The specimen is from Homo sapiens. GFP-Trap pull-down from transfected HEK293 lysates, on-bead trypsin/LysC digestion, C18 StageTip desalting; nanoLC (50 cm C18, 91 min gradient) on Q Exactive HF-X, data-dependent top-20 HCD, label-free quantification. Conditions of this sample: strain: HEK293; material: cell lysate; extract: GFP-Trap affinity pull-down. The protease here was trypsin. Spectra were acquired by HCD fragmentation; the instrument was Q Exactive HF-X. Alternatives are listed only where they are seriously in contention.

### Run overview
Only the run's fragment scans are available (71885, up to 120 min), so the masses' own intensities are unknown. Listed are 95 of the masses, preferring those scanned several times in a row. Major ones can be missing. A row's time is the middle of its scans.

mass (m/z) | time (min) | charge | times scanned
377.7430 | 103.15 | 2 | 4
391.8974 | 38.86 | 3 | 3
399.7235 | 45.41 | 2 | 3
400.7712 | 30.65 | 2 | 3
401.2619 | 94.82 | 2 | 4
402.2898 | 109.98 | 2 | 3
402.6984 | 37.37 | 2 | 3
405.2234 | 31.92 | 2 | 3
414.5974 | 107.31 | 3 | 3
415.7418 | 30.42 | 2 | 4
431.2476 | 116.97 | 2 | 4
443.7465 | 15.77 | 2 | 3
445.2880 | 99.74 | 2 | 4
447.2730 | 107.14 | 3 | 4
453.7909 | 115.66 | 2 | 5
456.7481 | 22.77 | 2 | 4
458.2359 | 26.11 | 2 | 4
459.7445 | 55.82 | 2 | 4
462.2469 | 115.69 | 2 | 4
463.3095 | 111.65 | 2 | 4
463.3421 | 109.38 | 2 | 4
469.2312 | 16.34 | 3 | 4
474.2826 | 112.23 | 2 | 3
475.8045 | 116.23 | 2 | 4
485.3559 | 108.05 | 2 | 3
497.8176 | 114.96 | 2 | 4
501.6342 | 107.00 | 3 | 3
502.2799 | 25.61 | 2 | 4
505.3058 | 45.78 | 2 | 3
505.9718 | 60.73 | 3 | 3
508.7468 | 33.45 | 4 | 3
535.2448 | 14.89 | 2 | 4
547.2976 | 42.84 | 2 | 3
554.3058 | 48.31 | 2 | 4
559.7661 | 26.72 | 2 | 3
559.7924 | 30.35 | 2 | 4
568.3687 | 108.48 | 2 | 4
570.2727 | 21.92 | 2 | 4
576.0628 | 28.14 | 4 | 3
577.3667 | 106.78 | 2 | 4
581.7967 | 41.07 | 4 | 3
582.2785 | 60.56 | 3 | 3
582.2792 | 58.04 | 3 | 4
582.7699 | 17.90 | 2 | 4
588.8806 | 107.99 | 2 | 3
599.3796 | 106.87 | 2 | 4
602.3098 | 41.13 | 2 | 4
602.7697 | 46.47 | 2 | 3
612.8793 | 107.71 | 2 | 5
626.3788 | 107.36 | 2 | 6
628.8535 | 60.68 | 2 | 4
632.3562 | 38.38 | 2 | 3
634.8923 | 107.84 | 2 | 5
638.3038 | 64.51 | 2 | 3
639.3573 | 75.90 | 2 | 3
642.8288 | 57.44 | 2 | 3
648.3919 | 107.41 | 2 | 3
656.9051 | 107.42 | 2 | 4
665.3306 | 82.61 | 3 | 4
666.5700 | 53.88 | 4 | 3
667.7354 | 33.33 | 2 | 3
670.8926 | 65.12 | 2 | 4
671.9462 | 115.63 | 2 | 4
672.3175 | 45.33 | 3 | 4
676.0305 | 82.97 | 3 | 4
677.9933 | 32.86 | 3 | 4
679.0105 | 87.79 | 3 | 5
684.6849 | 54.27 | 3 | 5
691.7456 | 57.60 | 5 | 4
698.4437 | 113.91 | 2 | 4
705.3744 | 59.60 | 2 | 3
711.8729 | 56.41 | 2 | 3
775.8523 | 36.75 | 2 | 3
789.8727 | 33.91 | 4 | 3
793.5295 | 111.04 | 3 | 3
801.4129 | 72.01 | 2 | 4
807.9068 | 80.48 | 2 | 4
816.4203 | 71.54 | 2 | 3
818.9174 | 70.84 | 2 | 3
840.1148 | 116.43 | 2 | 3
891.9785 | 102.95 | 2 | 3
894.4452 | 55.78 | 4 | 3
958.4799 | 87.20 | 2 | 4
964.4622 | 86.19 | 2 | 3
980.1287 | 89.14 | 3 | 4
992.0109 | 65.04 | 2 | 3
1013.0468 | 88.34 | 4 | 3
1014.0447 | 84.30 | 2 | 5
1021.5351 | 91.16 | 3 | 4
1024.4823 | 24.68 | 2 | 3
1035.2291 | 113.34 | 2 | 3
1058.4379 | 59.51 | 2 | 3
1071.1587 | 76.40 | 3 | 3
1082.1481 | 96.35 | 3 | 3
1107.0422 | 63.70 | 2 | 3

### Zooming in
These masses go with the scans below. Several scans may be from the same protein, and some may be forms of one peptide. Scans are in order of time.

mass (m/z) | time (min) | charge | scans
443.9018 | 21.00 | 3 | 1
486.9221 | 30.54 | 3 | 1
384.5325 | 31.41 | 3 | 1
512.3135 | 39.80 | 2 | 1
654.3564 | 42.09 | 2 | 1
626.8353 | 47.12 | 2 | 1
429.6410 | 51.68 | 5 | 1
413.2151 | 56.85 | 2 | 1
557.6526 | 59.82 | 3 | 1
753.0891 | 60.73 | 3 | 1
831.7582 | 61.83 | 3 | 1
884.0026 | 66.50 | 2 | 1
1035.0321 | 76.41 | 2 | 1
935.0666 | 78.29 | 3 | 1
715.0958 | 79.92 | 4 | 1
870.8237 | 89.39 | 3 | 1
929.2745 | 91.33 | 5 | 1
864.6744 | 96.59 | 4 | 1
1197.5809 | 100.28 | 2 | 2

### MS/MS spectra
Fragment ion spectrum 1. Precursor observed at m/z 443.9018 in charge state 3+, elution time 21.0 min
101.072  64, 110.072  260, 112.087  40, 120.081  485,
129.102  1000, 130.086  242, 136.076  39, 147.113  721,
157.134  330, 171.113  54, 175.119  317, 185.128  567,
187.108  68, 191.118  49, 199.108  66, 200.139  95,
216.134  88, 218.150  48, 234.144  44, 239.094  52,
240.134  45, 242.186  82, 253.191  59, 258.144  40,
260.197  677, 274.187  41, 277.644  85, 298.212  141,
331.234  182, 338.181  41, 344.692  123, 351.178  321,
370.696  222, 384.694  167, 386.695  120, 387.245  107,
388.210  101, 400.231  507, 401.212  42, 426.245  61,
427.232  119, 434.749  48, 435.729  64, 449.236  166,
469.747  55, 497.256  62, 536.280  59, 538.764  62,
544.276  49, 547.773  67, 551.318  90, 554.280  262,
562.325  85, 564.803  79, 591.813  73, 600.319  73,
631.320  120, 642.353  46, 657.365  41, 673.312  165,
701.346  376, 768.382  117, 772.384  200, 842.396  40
Assigned peaks:
immonium H: 110.072
immonium R-NH3: 112.087
immonium F: 120.081
y_1-H2O: 129.102
y_1-NH3: 130.086
y_1: 147.113
y_2-H2O: 200.139
y_2: 218.150
int. LGS-H2O: 240.134
int. LGS: 258.144
b_6++: 384.694
y_5: 449.236
b_8++: 469.747
b_10-H2O++: 547.773
y_6: 562.325
y_11++: 591.813
b_5: 631.320
b_6: 768.382
Assignment: FTRPEHLGSSAK
Match confidence: 0.99
Probable second peptide in the scan: IAFGGHQR, charge 2, m/z 443.24; its peaks: y_1 175.119, b_2 185.128, y_4 497.256, y_5 554.280, y_6 701.346, y_7 772.384

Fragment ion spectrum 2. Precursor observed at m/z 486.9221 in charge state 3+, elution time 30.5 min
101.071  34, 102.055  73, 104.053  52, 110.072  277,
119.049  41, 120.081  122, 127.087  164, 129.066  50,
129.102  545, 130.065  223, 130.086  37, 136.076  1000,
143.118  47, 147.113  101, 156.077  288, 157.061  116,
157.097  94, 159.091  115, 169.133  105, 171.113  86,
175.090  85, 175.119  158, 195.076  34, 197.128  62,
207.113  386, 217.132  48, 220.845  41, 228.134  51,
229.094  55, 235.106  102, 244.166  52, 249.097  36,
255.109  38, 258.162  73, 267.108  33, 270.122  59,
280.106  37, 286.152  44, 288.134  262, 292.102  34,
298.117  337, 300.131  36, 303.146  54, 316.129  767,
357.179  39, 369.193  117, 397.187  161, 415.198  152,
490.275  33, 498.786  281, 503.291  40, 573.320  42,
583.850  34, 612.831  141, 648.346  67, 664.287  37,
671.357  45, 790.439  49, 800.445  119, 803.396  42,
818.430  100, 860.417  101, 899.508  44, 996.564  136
Assigned peaks:
y_1-H2O: 129.102
y_1-NH3: 130.086
immonium Y: 136.076
y_1: 147.113
a_2: 207.113
int. GGN: 229.094
b_2: 235.106
y_2: 244.166
int. AGGN: 300.131
y_9-NH3++: 490.275
y_9++: 498.786
y_12++: 612.831
y_13++: 648.346
y_7: 800.445
y_8: 899.508
y_9: 996.564
Assignment: YAGGNPVCVRPTPK
Match confidence: 0.99

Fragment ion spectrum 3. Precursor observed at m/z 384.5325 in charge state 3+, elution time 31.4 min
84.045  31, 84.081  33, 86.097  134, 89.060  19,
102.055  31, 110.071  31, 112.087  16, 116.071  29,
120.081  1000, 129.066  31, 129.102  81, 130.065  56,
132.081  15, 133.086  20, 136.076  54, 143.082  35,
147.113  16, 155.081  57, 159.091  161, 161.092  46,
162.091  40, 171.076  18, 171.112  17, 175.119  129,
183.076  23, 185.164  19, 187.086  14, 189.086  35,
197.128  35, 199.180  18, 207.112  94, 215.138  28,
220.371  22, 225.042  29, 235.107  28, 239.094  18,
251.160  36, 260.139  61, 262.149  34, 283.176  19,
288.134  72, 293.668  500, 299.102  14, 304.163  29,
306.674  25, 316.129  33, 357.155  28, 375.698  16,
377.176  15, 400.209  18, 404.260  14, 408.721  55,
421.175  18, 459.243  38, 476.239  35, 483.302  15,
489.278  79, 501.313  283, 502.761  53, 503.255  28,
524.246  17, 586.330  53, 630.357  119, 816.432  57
Assigned peaks:
immonium E-H2O: 84.045
immonium K-NH3: 84.081
immonium E: 102.055
immonium R-NH3: 112.087
immonium F: 120.081
immonium W: 159.091
int. ST-CO: 161.092
int. ST-H2O: 171.076
y_1: 175.119
int. ST: 189.086
a_2: 207.112
b_2: 235.107
y_4++: 251.160
int. TW-CO: 260.139
int. TW: 288.134
y_5-H2O++: 306.674
int. WE: 316.129
y_6-NH3++: 400.209
y_3: 404.260
y_6++: 408.721
y_7++: 459.243
y_4-H2O: 483.302
y_4: 501.313
y_8++: 502.761
y_5: 630.357
y_6: 816.432
Assignment: FSTWEPTKR
Match confidence: 0.99

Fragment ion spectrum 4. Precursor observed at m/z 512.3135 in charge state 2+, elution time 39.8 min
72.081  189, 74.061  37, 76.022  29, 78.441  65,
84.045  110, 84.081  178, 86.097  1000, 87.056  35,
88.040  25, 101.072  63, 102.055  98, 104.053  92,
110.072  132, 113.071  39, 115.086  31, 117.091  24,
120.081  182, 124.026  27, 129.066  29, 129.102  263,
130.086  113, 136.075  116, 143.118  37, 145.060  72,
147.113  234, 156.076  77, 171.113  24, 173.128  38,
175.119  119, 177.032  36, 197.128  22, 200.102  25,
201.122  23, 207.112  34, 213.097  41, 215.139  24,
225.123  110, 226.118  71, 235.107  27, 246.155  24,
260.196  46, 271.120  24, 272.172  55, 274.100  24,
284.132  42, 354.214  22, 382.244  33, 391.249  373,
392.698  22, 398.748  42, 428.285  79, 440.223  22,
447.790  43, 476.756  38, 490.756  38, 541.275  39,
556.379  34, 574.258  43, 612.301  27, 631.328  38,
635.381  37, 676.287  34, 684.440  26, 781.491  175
Assigned peaks: none
Assignment: not identified

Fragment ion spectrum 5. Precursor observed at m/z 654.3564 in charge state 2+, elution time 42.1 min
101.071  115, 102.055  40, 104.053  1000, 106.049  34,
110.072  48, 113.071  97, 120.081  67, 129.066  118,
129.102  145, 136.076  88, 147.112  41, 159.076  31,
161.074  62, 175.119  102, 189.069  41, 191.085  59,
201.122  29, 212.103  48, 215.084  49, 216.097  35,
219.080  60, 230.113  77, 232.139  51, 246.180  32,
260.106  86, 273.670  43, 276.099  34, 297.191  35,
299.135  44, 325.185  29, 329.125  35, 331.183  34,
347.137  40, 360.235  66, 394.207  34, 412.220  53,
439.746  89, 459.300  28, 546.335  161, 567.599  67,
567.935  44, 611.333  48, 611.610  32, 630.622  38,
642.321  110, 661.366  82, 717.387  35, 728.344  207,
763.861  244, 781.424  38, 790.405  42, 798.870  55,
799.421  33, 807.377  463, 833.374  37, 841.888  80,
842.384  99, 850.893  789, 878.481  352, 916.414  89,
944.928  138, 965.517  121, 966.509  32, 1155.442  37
Assigned peaks:
a_2: 101.071
b_2: 129.066
y_1: 175.119
b_3-H2O: 212.103
b_3: 230.113
b_4-H2O: 325.185
b_5-H2O: 412.220
y_9++: 439.746
y_6: 611.333
y_8: 781.424
y_9: 878.481
y_10: 965.517
Assignment: AGTLSPGLGPQGPR
Match confidence: 0.99

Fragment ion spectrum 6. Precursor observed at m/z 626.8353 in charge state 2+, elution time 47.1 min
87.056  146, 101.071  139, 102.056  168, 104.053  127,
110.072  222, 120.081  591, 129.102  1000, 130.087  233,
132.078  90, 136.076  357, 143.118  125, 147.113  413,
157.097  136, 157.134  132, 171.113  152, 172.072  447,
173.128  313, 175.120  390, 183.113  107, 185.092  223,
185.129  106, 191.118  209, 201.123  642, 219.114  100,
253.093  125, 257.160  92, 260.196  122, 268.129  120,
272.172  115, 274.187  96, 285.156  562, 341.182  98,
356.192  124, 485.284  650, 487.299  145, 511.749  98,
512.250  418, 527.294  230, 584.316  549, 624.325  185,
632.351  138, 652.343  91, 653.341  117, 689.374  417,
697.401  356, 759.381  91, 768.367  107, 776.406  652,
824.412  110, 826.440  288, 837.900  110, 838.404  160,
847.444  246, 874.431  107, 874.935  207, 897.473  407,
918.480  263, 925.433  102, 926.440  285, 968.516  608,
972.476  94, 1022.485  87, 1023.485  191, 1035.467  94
Assigned peaks:
a_1: 87.056
immonium E: 102.056
b_2: 172.072
y_1: 175.120
a_3: 257.160
b_3-NH3: 268.129
y_2: 272.172
b_3: 285.156
b_4: 356.192
y_5: 527.294
y_6: 584.316
y_7: 697.401
y_8: 826.440
y_9: 897.473
y_10: 968.516
Assignment: NGLAAELGPASPR
Match confidence: 0.99

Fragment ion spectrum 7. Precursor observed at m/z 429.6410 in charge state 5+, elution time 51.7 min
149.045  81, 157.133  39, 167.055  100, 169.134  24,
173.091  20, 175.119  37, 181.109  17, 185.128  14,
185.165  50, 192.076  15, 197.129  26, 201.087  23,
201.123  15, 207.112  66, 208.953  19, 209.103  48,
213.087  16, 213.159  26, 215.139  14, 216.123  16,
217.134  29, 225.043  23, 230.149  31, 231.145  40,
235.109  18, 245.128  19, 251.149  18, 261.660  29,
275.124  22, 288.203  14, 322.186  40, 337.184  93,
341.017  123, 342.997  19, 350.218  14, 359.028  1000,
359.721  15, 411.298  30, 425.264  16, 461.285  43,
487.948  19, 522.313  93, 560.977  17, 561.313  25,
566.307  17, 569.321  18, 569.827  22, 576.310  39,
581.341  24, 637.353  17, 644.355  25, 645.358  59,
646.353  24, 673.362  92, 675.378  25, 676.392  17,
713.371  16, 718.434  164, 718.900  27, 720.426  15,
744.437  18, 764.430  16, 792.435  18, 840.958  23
Assigned peaks:
y_1: 175.119
y_4++: 261.660
y_2: 288.203
y_6++: 359.721
y_3: 425.264
y_4: 522.313
y_14+++: 560.977
b_6: 561.313
y_10++: 581.341
y_6: 718.434
y_12++: 718.900
y_13++: 792.435
y_14++: 840.958
Assignment: AALAHPFFQDVTKPVPHLR
Match confidence: 0.99

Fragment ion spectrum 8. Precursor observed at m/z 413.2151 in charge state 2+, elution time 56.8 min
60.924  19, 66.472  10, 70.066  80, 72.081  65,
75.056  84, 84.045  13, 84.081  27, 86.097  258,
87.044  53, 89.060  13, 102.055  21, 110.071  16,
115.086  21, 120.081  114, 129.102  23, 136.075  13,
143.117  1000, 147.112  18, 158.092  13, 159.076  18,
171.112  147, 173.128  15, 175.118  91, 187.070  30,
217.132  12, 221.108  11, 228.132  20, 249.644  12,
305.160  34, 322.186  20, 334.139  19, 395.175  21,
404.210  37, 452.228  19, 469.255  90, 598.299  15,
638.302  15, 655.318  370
Assigned peaks:
immonium E-H2O: 84.045
immonium L/I: 86.097
immonium E: 102.055
immonium F: 120.081
a_2: 143.117
y_1-NH3: 158.092
int. GE-CO: 159.076
b_2: 171.112
y_1: 175.118
int. GE: 187.070
b_3: 228.132
y_2-NH3: 305.160
y_2: 322.186
int. GEF: 334.139
prec-H2O++: 404.210
y_3-NH3: 452.228
y_3: 469.255
y_4: 598.299
y_5: 655.318
Assignment: GIGEFFR
Match confidence: 0.99

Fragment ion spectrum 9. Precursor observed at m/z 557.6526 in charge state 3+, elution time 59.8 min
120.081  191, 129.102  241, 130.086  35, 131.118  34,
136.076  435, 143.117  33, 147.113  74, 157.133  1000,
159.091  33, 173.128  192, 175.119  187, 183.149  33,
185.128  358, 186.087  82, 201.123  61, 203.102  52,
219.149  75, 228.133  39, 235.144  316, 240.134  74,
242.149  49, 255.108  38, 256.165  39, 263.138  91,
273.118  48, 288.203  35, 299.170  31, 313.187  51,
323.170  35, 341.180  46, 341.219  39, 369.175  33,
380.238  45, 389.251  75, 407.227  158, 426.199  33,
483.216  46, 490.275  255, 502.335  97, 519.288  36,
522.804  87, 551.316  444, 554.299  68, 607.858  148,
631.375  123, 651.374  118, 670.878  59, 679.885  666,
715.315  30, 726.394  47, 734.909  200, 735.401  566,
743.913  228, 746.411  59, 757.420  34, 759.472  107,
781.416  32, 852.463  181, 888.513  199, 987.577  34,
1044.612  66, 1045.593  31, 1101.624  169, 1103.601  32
Assigned peaks:
a_2: 157.133
int. SL-CO: 173.128
y_1: 175.119
b_2: 185.128
int. QG: 186.087
int. SL: 201.123
int. LGG: 228.133
int. LQ: 242.149
int. QGS-H2O: 255.108
int. QGS: 273.118
y_2: 288.203
int. LQG: 299.170
b_3: 313.187
y_6++: 380.238
y_3: 389.251
y_4: 502.335
y_9++: 522.804
y_10++: 551.316
y_11++: 607.858
y_5: 631.375
y_12++: 651.374
y_13-H2O++: 670.878
y_13++: 679.885
y_14-H2O++: 734.909
y_14-NH3++: 735.401
y_14++: 743.913
y_6: 759.472
y_7: 888.513
y_8: 987.577
y_9: 1044.612
y_10: 1101.624
Assignment: ALQGSLGGVEKELTLR
Match confidence: 0.99

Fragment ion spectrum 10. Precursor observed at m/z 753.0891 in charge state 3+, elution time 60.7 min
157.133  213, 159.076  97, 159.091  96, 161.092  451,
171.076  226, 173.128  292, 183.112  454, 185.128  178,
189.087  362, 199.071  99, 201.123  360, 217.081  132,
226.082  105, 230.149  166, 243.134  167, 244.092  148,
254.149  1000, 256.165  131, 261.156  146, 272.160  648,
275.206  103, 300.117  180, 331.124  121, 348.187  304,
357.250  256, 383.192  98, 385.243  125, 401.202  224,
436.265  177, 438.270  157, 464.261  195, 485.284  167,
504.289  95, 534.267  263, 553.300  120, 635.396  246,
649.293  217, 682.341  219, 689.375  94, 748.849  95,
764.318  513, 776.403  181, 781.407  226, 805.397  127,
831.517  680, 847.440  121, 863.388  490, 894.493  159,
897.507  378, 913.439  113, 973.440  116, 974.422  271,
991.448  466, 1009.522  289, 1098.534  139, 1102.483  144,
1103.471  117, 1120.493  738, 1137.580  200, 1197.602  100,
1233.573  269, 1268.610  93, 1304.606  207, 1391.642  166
Relative to scan 7, this peptide measures about 113.08 Da heavier. Moved by the same mass, divided by the ion's charge: that scan's y_4 to 635.396 (y_5 here), y_6 to 831.517 (y_7 here), y_14++ to 897.507 (y_15++ here).
Assigned peaks:
b_3: 256.165
a_5: 436.265
b_5: 464.261
y_5: 635.396
y_7: 831.517
y_15++: 897.507
b_10: 1098.534
b_11: 1197.602
Assignment: AALAHPFFQDVTKPVPHLRL
Match confidence: 0.90

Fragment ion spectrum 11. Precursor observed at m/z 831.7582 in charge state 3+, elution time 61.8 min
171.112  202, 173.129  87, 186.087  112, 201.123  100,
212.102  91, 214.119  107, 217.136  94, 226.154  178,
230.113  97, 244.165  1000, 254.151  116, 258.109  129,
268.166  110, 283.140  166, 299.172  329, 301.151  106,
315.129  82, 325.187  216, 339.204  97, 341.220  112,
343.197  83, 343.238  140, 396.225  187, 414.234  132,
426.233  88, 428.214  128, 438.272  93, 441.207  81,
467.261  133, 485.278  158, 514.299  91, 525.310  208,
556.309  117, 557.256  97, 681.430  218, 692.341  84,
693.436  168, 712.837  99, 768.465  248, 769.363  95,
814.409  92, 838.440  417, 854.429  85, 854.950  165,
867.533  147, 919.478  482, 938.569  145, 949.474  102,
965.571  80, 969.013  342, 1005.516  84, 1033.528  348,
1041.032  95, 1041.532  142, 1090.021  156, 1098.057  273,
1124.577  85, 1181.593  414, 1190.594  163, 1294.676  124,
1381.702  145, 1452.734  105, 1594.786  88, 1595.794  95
Assigned peaks:
b_2: 171.112
int. GQ: 186.087
y_2-H2O: 226.154
int. QE-CO: 230.113
y_2: 244.165
int. QE: 258.109
int. PLG: 268.166
b_3: 299.172
int. GQE: 315.129
int. GAVP: 325.187
int. PLGA: 339.204
y_7++: 341.220
y_3: 343.238
b_4: 428.214
int. PLGAV: 438.272
b_5: 557.256
y_7: 681.430
b_13++: 712.837
y_8: 768.465
y_17++: 854.950
y_9: 867.533
y_18++: 919.478
y_10: 938.569
y_19++: 969.013
y_20++: 1033.528
y_21++: 1098.057
y_23-H2O++: 1181.593
y_23++: 1190.594
Assignment: LGQEEVEEERGPAMAVSPLGAVPK
Match confidence: 0.99

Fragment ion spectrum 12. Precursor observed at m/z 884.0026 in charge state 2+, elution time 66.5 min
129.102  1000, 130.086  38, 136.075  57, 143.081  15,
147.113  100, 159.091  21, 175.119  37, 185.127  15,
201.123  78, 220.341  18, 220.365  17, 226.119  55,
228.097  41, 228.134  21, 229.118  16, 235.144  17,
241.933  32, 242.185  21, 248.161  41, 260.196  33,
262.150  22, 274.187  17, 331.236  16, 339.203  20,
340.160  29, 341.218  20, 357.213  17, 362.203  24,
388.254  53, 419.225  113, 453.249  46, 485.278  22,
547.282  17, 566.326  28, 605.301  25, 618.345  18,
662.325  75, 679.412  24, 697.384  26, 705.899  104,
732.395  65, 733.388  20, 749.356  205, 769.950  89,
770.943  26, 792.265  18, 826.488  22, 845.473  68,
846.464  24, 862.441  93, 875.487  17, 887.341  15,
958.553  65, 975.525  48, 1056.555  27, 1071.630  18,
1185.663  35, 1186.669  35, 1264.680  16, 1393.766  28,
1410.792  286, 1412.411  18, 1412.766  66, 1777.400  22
Assigned peaks:
y_1-H2O: 129.102
y_1-NH3: 130.086
y_1: 147.113
a_2: 201.123
b_2: 229.118
y_2-H2O: 242.185
y_2: 260.196
y_3: 331.236
b_3-H2O: 339.203
int. PQN: 340.160
int. NLL: 341.218
b_3: 357.213
y_4: 388.254
b_10-H2O++: 566.326
y_6: 618.345
int. PQNLLI: 679.412
y_13-NH3++: 697.384
y_13++: 705.899
y_7: 732.395
y_14++: 769.950
y_15++: 826.488
y_8: 845.473
prec-NH3++: 875.487
y_9: 958.553
y_10: 1071.630
y_13-NH3: 1393.766
y_13: 1410.792
Assignment: DLKPQNLLINTEGAIK
Match confidence: 0.99

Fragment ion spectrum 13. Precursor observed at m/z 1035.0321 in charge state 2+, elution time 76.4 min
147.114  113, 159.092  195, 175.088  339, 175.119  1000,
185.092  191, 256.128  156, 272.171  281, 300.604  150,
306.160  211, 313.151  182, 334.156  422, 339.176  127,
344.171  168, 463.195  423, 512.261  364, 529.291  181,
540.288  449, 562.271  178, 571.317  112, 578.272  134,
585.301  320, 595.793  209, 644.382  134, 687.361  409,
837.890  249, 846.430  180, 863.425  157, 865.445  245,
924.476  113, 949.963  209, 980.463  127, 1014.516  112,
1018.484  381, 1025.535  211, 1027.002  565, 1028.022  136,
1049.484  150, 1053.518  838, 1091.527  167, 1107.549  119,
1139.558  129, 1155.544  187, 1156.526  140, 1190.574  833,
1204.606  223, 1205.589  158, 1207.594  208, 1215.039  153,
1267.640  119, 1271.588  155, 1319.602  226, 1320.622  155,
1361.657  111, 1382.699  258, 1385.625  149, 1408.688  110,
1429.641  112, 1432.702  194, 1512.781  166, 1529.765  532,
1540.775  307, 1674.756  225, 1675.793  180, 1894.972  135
Assigned peaks:
immonium W: 159.092
y_1: 175.119
b_2: 185.092
b_3: 256.128
b_4: 313.151
y_2-NH3: 344.171
y_4-NH3: 512.261
y_4: 529.291
b_6: 540.288
y_6: 687.361
b_18-NH3++: 846.430
b_9: 865.445
y_10: 1091.527
y_11: 1204.606
b_14: 1382.699
y_13: 1432.702
a_16: 1512.781
y_14: 1529.765
b_16: 1540.775
b_19: 1894.972
Assignment: (ac)-AAAGARPVELGFAESAPAWR
Match confidence: 0.99
Probable second peptide in the scan: GRELEPELEPGPGPGSALEPGEEFEIVDR, charge 3, m/z 1035.84; its peaks: b_5 585.301, b_8 924.476, b_9 1053.518, y_10 1190.574, b_11 1207.594, y_11 1319.602

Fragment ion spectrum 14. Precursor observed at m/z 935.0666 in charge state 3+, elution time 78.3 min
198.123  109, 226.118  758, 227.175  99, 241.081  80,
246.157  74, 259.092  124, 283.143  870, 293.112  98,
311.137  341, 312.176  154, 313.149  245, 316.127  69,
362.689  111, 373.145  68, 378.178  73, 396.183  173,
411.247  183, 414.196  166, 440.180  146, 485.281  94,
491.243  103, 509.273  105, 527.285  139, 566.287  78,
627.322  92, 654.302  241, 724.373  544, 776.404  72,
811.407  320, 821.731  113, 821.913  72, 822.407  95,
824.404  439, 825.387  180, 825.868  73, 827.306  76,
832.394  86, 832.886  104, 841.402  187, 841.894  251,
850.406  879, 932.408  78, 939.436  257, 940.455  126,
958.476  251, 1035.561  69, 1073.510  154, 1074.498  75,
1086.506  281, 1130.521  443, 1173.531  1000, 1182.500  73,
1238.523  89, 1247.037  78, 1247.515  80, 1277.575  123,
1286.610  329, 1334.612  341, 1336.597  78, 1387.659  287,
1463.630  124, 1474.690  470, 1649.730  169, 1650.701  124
Assigned peaks:
a_2: 283.143
b_2: 311.137
y_2: 312.176
y_6++: 362.689
y_3: 411.247
b_3: 440.180
y_5: 627.322
y_6: 724.373
y_7: 811.407
y_14++: 825.387
b_6: 827.306
y_8-H2O: 940.455
y_8: 958.476
y_9: 1073.510
y_10: 1130.521
y_21++: 1182.500
y_22-NH3++: 1238.523
y_22++: 1247.037
y_11: 1277.575
y_12: 1334.612
y_13: 1463.630
y_14: 1649.730
Assignment: FYEEEENGGVWEGFGDFSPTDVHR
Match confidence: 0.99
Probable second peptide in the scan: GLPQSTISFDGIYANMR, charge 2, m/z 935.46; its peaks: y_5 654.302, y_7 824.404, y_8 939.436, y_9 1086.506, y_10 1173.531, y_11 1286.610, y_12 1387.659, y_13 1474.690

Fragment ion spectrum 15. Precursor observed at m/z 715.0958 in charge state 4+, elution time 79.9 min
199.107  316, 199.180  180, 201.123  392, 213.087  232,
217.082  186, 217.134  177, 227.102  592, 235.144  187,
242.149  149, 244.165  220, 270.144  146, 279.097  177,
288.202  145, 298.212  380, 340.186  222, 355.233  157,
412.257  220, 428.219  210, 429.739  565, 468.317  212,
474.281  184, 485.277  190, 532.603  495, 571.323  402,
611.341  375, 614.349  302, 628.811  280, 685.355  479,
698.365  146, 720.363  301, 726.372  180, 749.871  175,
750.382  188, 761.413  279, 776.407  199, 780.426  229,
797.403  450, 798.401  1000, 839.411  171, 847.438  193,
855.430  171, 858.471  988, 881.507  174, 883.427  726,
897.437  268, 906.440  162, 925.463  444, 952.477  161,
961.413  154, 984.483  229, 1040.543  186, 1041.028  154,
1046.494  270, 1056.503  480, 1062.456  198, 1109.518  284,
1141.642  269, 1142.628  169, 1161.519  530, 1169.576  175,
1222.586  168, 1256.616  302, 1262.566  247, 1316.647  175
Assigned peaks:
int. TP: 199.107
b_2: 201.123
int. DT: 217.082
int. PE: 227.102
int. YD: 279.097
y_2: 288.202
int. PEL: 340.186
y_3: 474.281
y_13+++: 532.603
y_4: 611.341
y_10++: 628.811
y_11++: 685.355
b_6: 720.363
y_5: 726.372
y_12++: 749.871
y_6: 797.403
y_13++: 798.401
a_7: 855.430
b_7: 883.427
y_15-H2O++: 897.437
y_15++: 906.440
y_7: 925.463
b_8: 1046.494
y_8: 1056.503
b_9: 1161.519
y_9: 1169.576
y_10: 1256.616
b_10: 1262.566
Assignment: VTFRDTYYDTPELSLMQADHWLR
Match confidence: 0.99

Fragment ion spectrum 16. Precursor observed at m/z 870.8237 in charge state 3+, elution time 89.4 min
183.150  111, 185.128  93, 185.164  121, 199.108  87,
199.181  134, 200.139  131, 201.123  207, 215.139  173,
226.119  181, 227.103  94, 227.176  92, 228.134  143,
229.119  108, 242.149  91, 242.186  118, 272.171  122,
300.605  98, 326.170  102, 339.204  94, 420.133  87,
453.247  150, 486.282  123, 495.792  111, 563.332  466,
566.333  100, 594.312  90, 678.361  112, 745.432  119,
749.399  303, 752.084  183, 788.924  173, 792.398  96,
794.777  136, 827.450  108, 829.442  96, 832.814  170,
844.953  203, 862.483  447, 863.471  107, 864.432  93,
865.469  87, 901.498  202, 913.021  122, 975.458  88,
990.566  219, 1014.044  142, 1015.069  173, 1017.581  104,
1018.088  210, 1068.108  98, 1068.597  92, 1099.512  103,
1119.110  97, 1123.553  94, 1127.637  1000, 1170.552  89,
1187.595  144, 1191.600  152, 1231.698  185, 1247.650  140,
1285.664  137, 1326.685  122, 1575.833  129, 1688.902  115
Relative to scan 12, the neutral mass is about 843.46 Da heavier. Recurring here: that scan's b_2. Moved by the same mass, divided by the ion's charge: that scan's y_1 to 990.566 (y_9 here), y_4 to 1231.698 (y_12 here), y_7 to 1575.833 (y_15 here), y_8 to 1688.902 (y_16 here), y_13++ to 1127.637 (y_21++ here).
Assigned peaks:
int. AI: 185.128
int. LL-CO: 199.181
int. NL-CO: 200.139
a_2: 201.123
int. PQ: 226.119
int. LL: 227.176
int. NL: 228.134
b_2: 229.119
int. GAI: 242.149
int. LK: 242.186
b_3-H2O: 339.204
int. PQNL: 453.247
y_9++: 495.792
y_5: 563.332
b_10-H2O++: 566.333
y_6: 678.361
y_7: 749.399
y_8: 862.483
y_17++: 901.498
y_9: 990.566
y_19++: 1015.069
y_21-NH3++: 1119.110
y_21++: 1127.637
y_12: 1231.698
y_15: 1575.833
y_16: 1688.902
Assignment: DLKPQNLLINTEGAIKLADFGLAR
Match confidence: 0.99

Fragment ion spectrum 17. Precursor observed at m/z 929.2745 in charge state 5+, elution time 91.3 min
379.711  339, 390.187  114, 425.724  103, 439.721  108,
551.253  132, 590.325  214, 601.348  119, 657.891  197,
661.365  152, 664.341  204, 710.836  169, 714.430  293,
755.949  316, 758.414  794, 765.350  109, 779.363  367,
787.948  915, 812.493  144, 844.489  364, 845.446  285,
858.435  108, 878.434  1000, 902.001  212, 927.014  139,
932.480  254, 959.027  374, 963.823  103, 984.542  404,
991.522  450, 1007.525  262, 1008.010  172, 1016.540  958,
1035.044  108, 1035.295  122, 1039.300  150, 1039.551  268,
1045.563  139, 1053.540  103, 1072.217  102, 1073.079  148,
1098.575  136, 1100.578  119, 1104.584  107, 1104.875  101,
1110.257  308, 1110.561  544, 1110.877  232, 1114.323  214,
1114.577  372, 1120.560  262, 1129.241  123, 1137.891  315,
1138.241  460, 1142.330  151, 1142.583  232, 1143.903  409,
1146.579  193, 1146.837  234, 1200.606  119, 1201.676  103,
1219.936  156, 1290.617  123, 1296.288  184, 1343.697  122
Assigned peaks: none
Assignment: no confident match

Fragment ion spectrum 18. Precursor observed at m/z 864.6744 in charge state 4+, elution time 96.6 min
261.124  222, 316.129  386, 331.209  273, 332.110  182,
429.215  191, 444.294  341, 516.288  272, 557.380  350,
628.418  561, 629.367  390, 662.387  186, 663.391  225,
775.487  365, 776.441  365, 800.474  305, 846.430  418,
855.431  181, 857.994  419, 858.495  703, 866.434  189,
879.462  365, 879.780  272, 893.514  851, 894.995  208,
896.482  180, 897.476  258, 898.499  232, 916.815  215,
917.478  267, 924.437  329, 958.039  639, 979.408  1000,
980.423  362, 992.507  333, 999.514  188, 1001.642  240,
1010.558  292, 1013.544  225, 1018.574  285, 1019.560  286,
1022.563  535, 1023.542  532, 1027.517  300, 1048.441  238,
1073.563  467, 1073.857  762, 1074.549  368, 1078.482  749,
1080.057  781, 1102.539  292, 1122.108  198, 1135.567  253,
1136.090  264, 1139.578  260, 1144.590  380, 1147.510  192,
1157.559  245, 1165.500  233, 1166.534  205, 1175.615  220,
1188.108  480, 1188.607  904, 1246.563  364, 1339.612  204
Assigned peaks:
y_3: 331.209
int. SED: 332.110
y_4: 444.294
y_5: 557.380
y_6: 628.418
y_7: 775.487
y_14++: 800.474
y_15++: 857.994
y_15++ isotope: 858.495
y_16++: 893.514
y_17++: 958.039
b_9: 979.408
y_18-H2O++: 1013.544
y_9: 1018.574
y_18++: 1022.563
b_10: 1078.482
y_19++: 1080.057
y_30+++: 1102.539
y_20-H2O++: 1135.567
y_20-NH3++: 1136.090
y_20++: 1144.590
b_11-H2O: 1147.510
b_11: 1165.500
y_21++: 1188.108
y_21++ isotope: 1188.607
b_23++: 1246.563
b_24++: 1339.612
Assignment: FSSAARDDEVSEDEEADQLRALGWFALLGVR with an M+3 precursor
Match confidence: 0.99

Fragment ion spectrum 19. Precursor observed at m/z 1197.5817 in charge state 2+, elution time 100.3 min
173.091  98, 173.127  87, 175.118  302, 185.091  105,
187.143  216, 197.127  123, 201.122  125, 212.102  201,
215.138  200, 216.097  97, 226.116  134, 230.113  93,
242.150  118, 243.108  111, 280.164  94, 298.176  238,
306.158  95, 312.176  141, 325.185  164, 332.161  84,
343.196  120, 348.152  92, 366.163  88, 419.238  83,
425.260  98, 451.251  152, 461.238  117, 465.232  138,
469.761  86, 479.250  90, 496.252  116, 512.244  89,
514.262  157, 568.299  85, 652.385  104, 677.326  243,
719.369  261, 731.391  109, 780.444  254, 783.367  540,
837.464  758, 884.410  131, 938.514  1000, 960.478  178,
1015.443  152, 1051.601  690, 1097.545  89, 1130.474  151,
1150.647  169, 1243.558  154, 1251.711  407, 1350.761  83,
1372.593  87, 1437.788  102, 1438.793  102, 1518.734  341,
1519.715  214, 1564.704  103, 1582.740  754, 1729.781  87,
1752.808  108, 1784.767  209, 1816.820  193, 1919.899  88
Assigned peaks:
a_2: 187.143
b_2-H2O: 197.127
b_2: 215.138
b_3-H2O: 298.176
int. TTY-H2O: 348.152
int. TTY: 366.163
a_4: 451.251
b_4-H2O: 461.238
int. TTYV: 465.232
b_4: 479.250
y_7-CH4SO: 719.369
y_7: 783.367
y_8: 884.410
y_9: 1015.443
y_10: 1130.474
y_11: 1243.558
y_12: 1372.593
y_14-CH4SO: 1518.734
y_14-H2O: 1564.704
y_14: 1582.740
y_15: 1729.781
y_16: 1816.820
Assignment: ITTYVSFPLELDMTPFM(ox)ASSK
Match confidence: 0.99

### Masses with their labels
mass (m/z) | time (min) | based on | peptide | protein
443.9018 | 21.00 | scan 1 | FTRPEHLGSSAK | USP22 (or a close relative)
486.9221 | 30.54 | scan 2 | YAGGNPVCVRPTPK | PCLAF
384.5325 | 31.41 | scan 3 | FSTWEPTKR | USP22
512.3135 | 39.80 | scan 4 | unknown | -
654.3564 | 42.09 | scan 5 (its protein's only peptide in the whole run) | AGTLSPGLGPQGPR | IPPK (rests on one peptide)
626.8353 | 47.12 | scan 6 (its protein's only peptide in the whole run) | NGLAAELGPASPR | SGPP1 (rests on one peptide)
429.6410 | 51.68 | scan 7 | AALAHPFFQDVTKPVPHLR | CDK2
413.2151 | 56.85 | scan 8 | GIGEFFR | PCLAF
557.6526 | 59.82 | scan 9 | ALQGSLGGVEKELTLR | RNF40
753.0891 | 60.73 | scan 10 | AALAHPFFQDVTKPVPHLRL | CDK2
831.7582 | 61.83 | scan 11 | LGQEEVEEERGPAMAVSPLGAVPK | TYSND1
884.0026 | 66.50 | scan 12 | DLKPQNLLINTEGAIK | CDK2
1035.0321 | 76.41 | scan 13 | (ac)-AAAGARPVELGFAESAPAWR | PDCD2
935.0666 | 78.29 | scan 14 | FYEEEENGGVWEGFGDFSPTDVHR | NFKB1
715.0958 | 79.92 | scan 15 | VTFRDTYYDTPELSLMQADHWLR | THTPA
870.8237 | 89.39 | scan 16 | DLKPQNLLINTEGAIKLADFGLAR | CDK2
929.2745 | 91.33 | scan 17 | unknown | -
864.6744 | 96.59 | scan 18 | FSSAARDDEVSEDEEADQLRALGWFALLGVR with an M+3 precursor | TYSND1
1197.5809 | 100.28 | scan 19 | ITTYVSFPLELDMTPFM(ox)ASSK | USP22

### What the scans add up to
- Scans 1, 3 and 19: 3 peptides of Ubiquitin carboxyl-terminal hydrolase 22 (USP22, Q9UPT9). These scans cover residues 145-153, 369-380 and 422-442 of its 525 residues. 1 of the peptides could also come from a close relative.
- Scans 2 and 8: 2 peptides of PCNA-associated factor (PCLAF, Q15004). These scans cover residues 47-60 and 64-70 of its 111 residues.
- Scans 7, 10, 12 and 16: 4 peptides of Cyclin-dependent kinase 2 (CDK2, P24941). These scans cover residues 127-150 and 279-298 of its 298 residues.
- Scans 11 and 18: 2 peptides of Peroxisomal leader peptide-processing protease (TYSND1, Q2T9J0). These scans cover residues 161-215 of its 566 residues.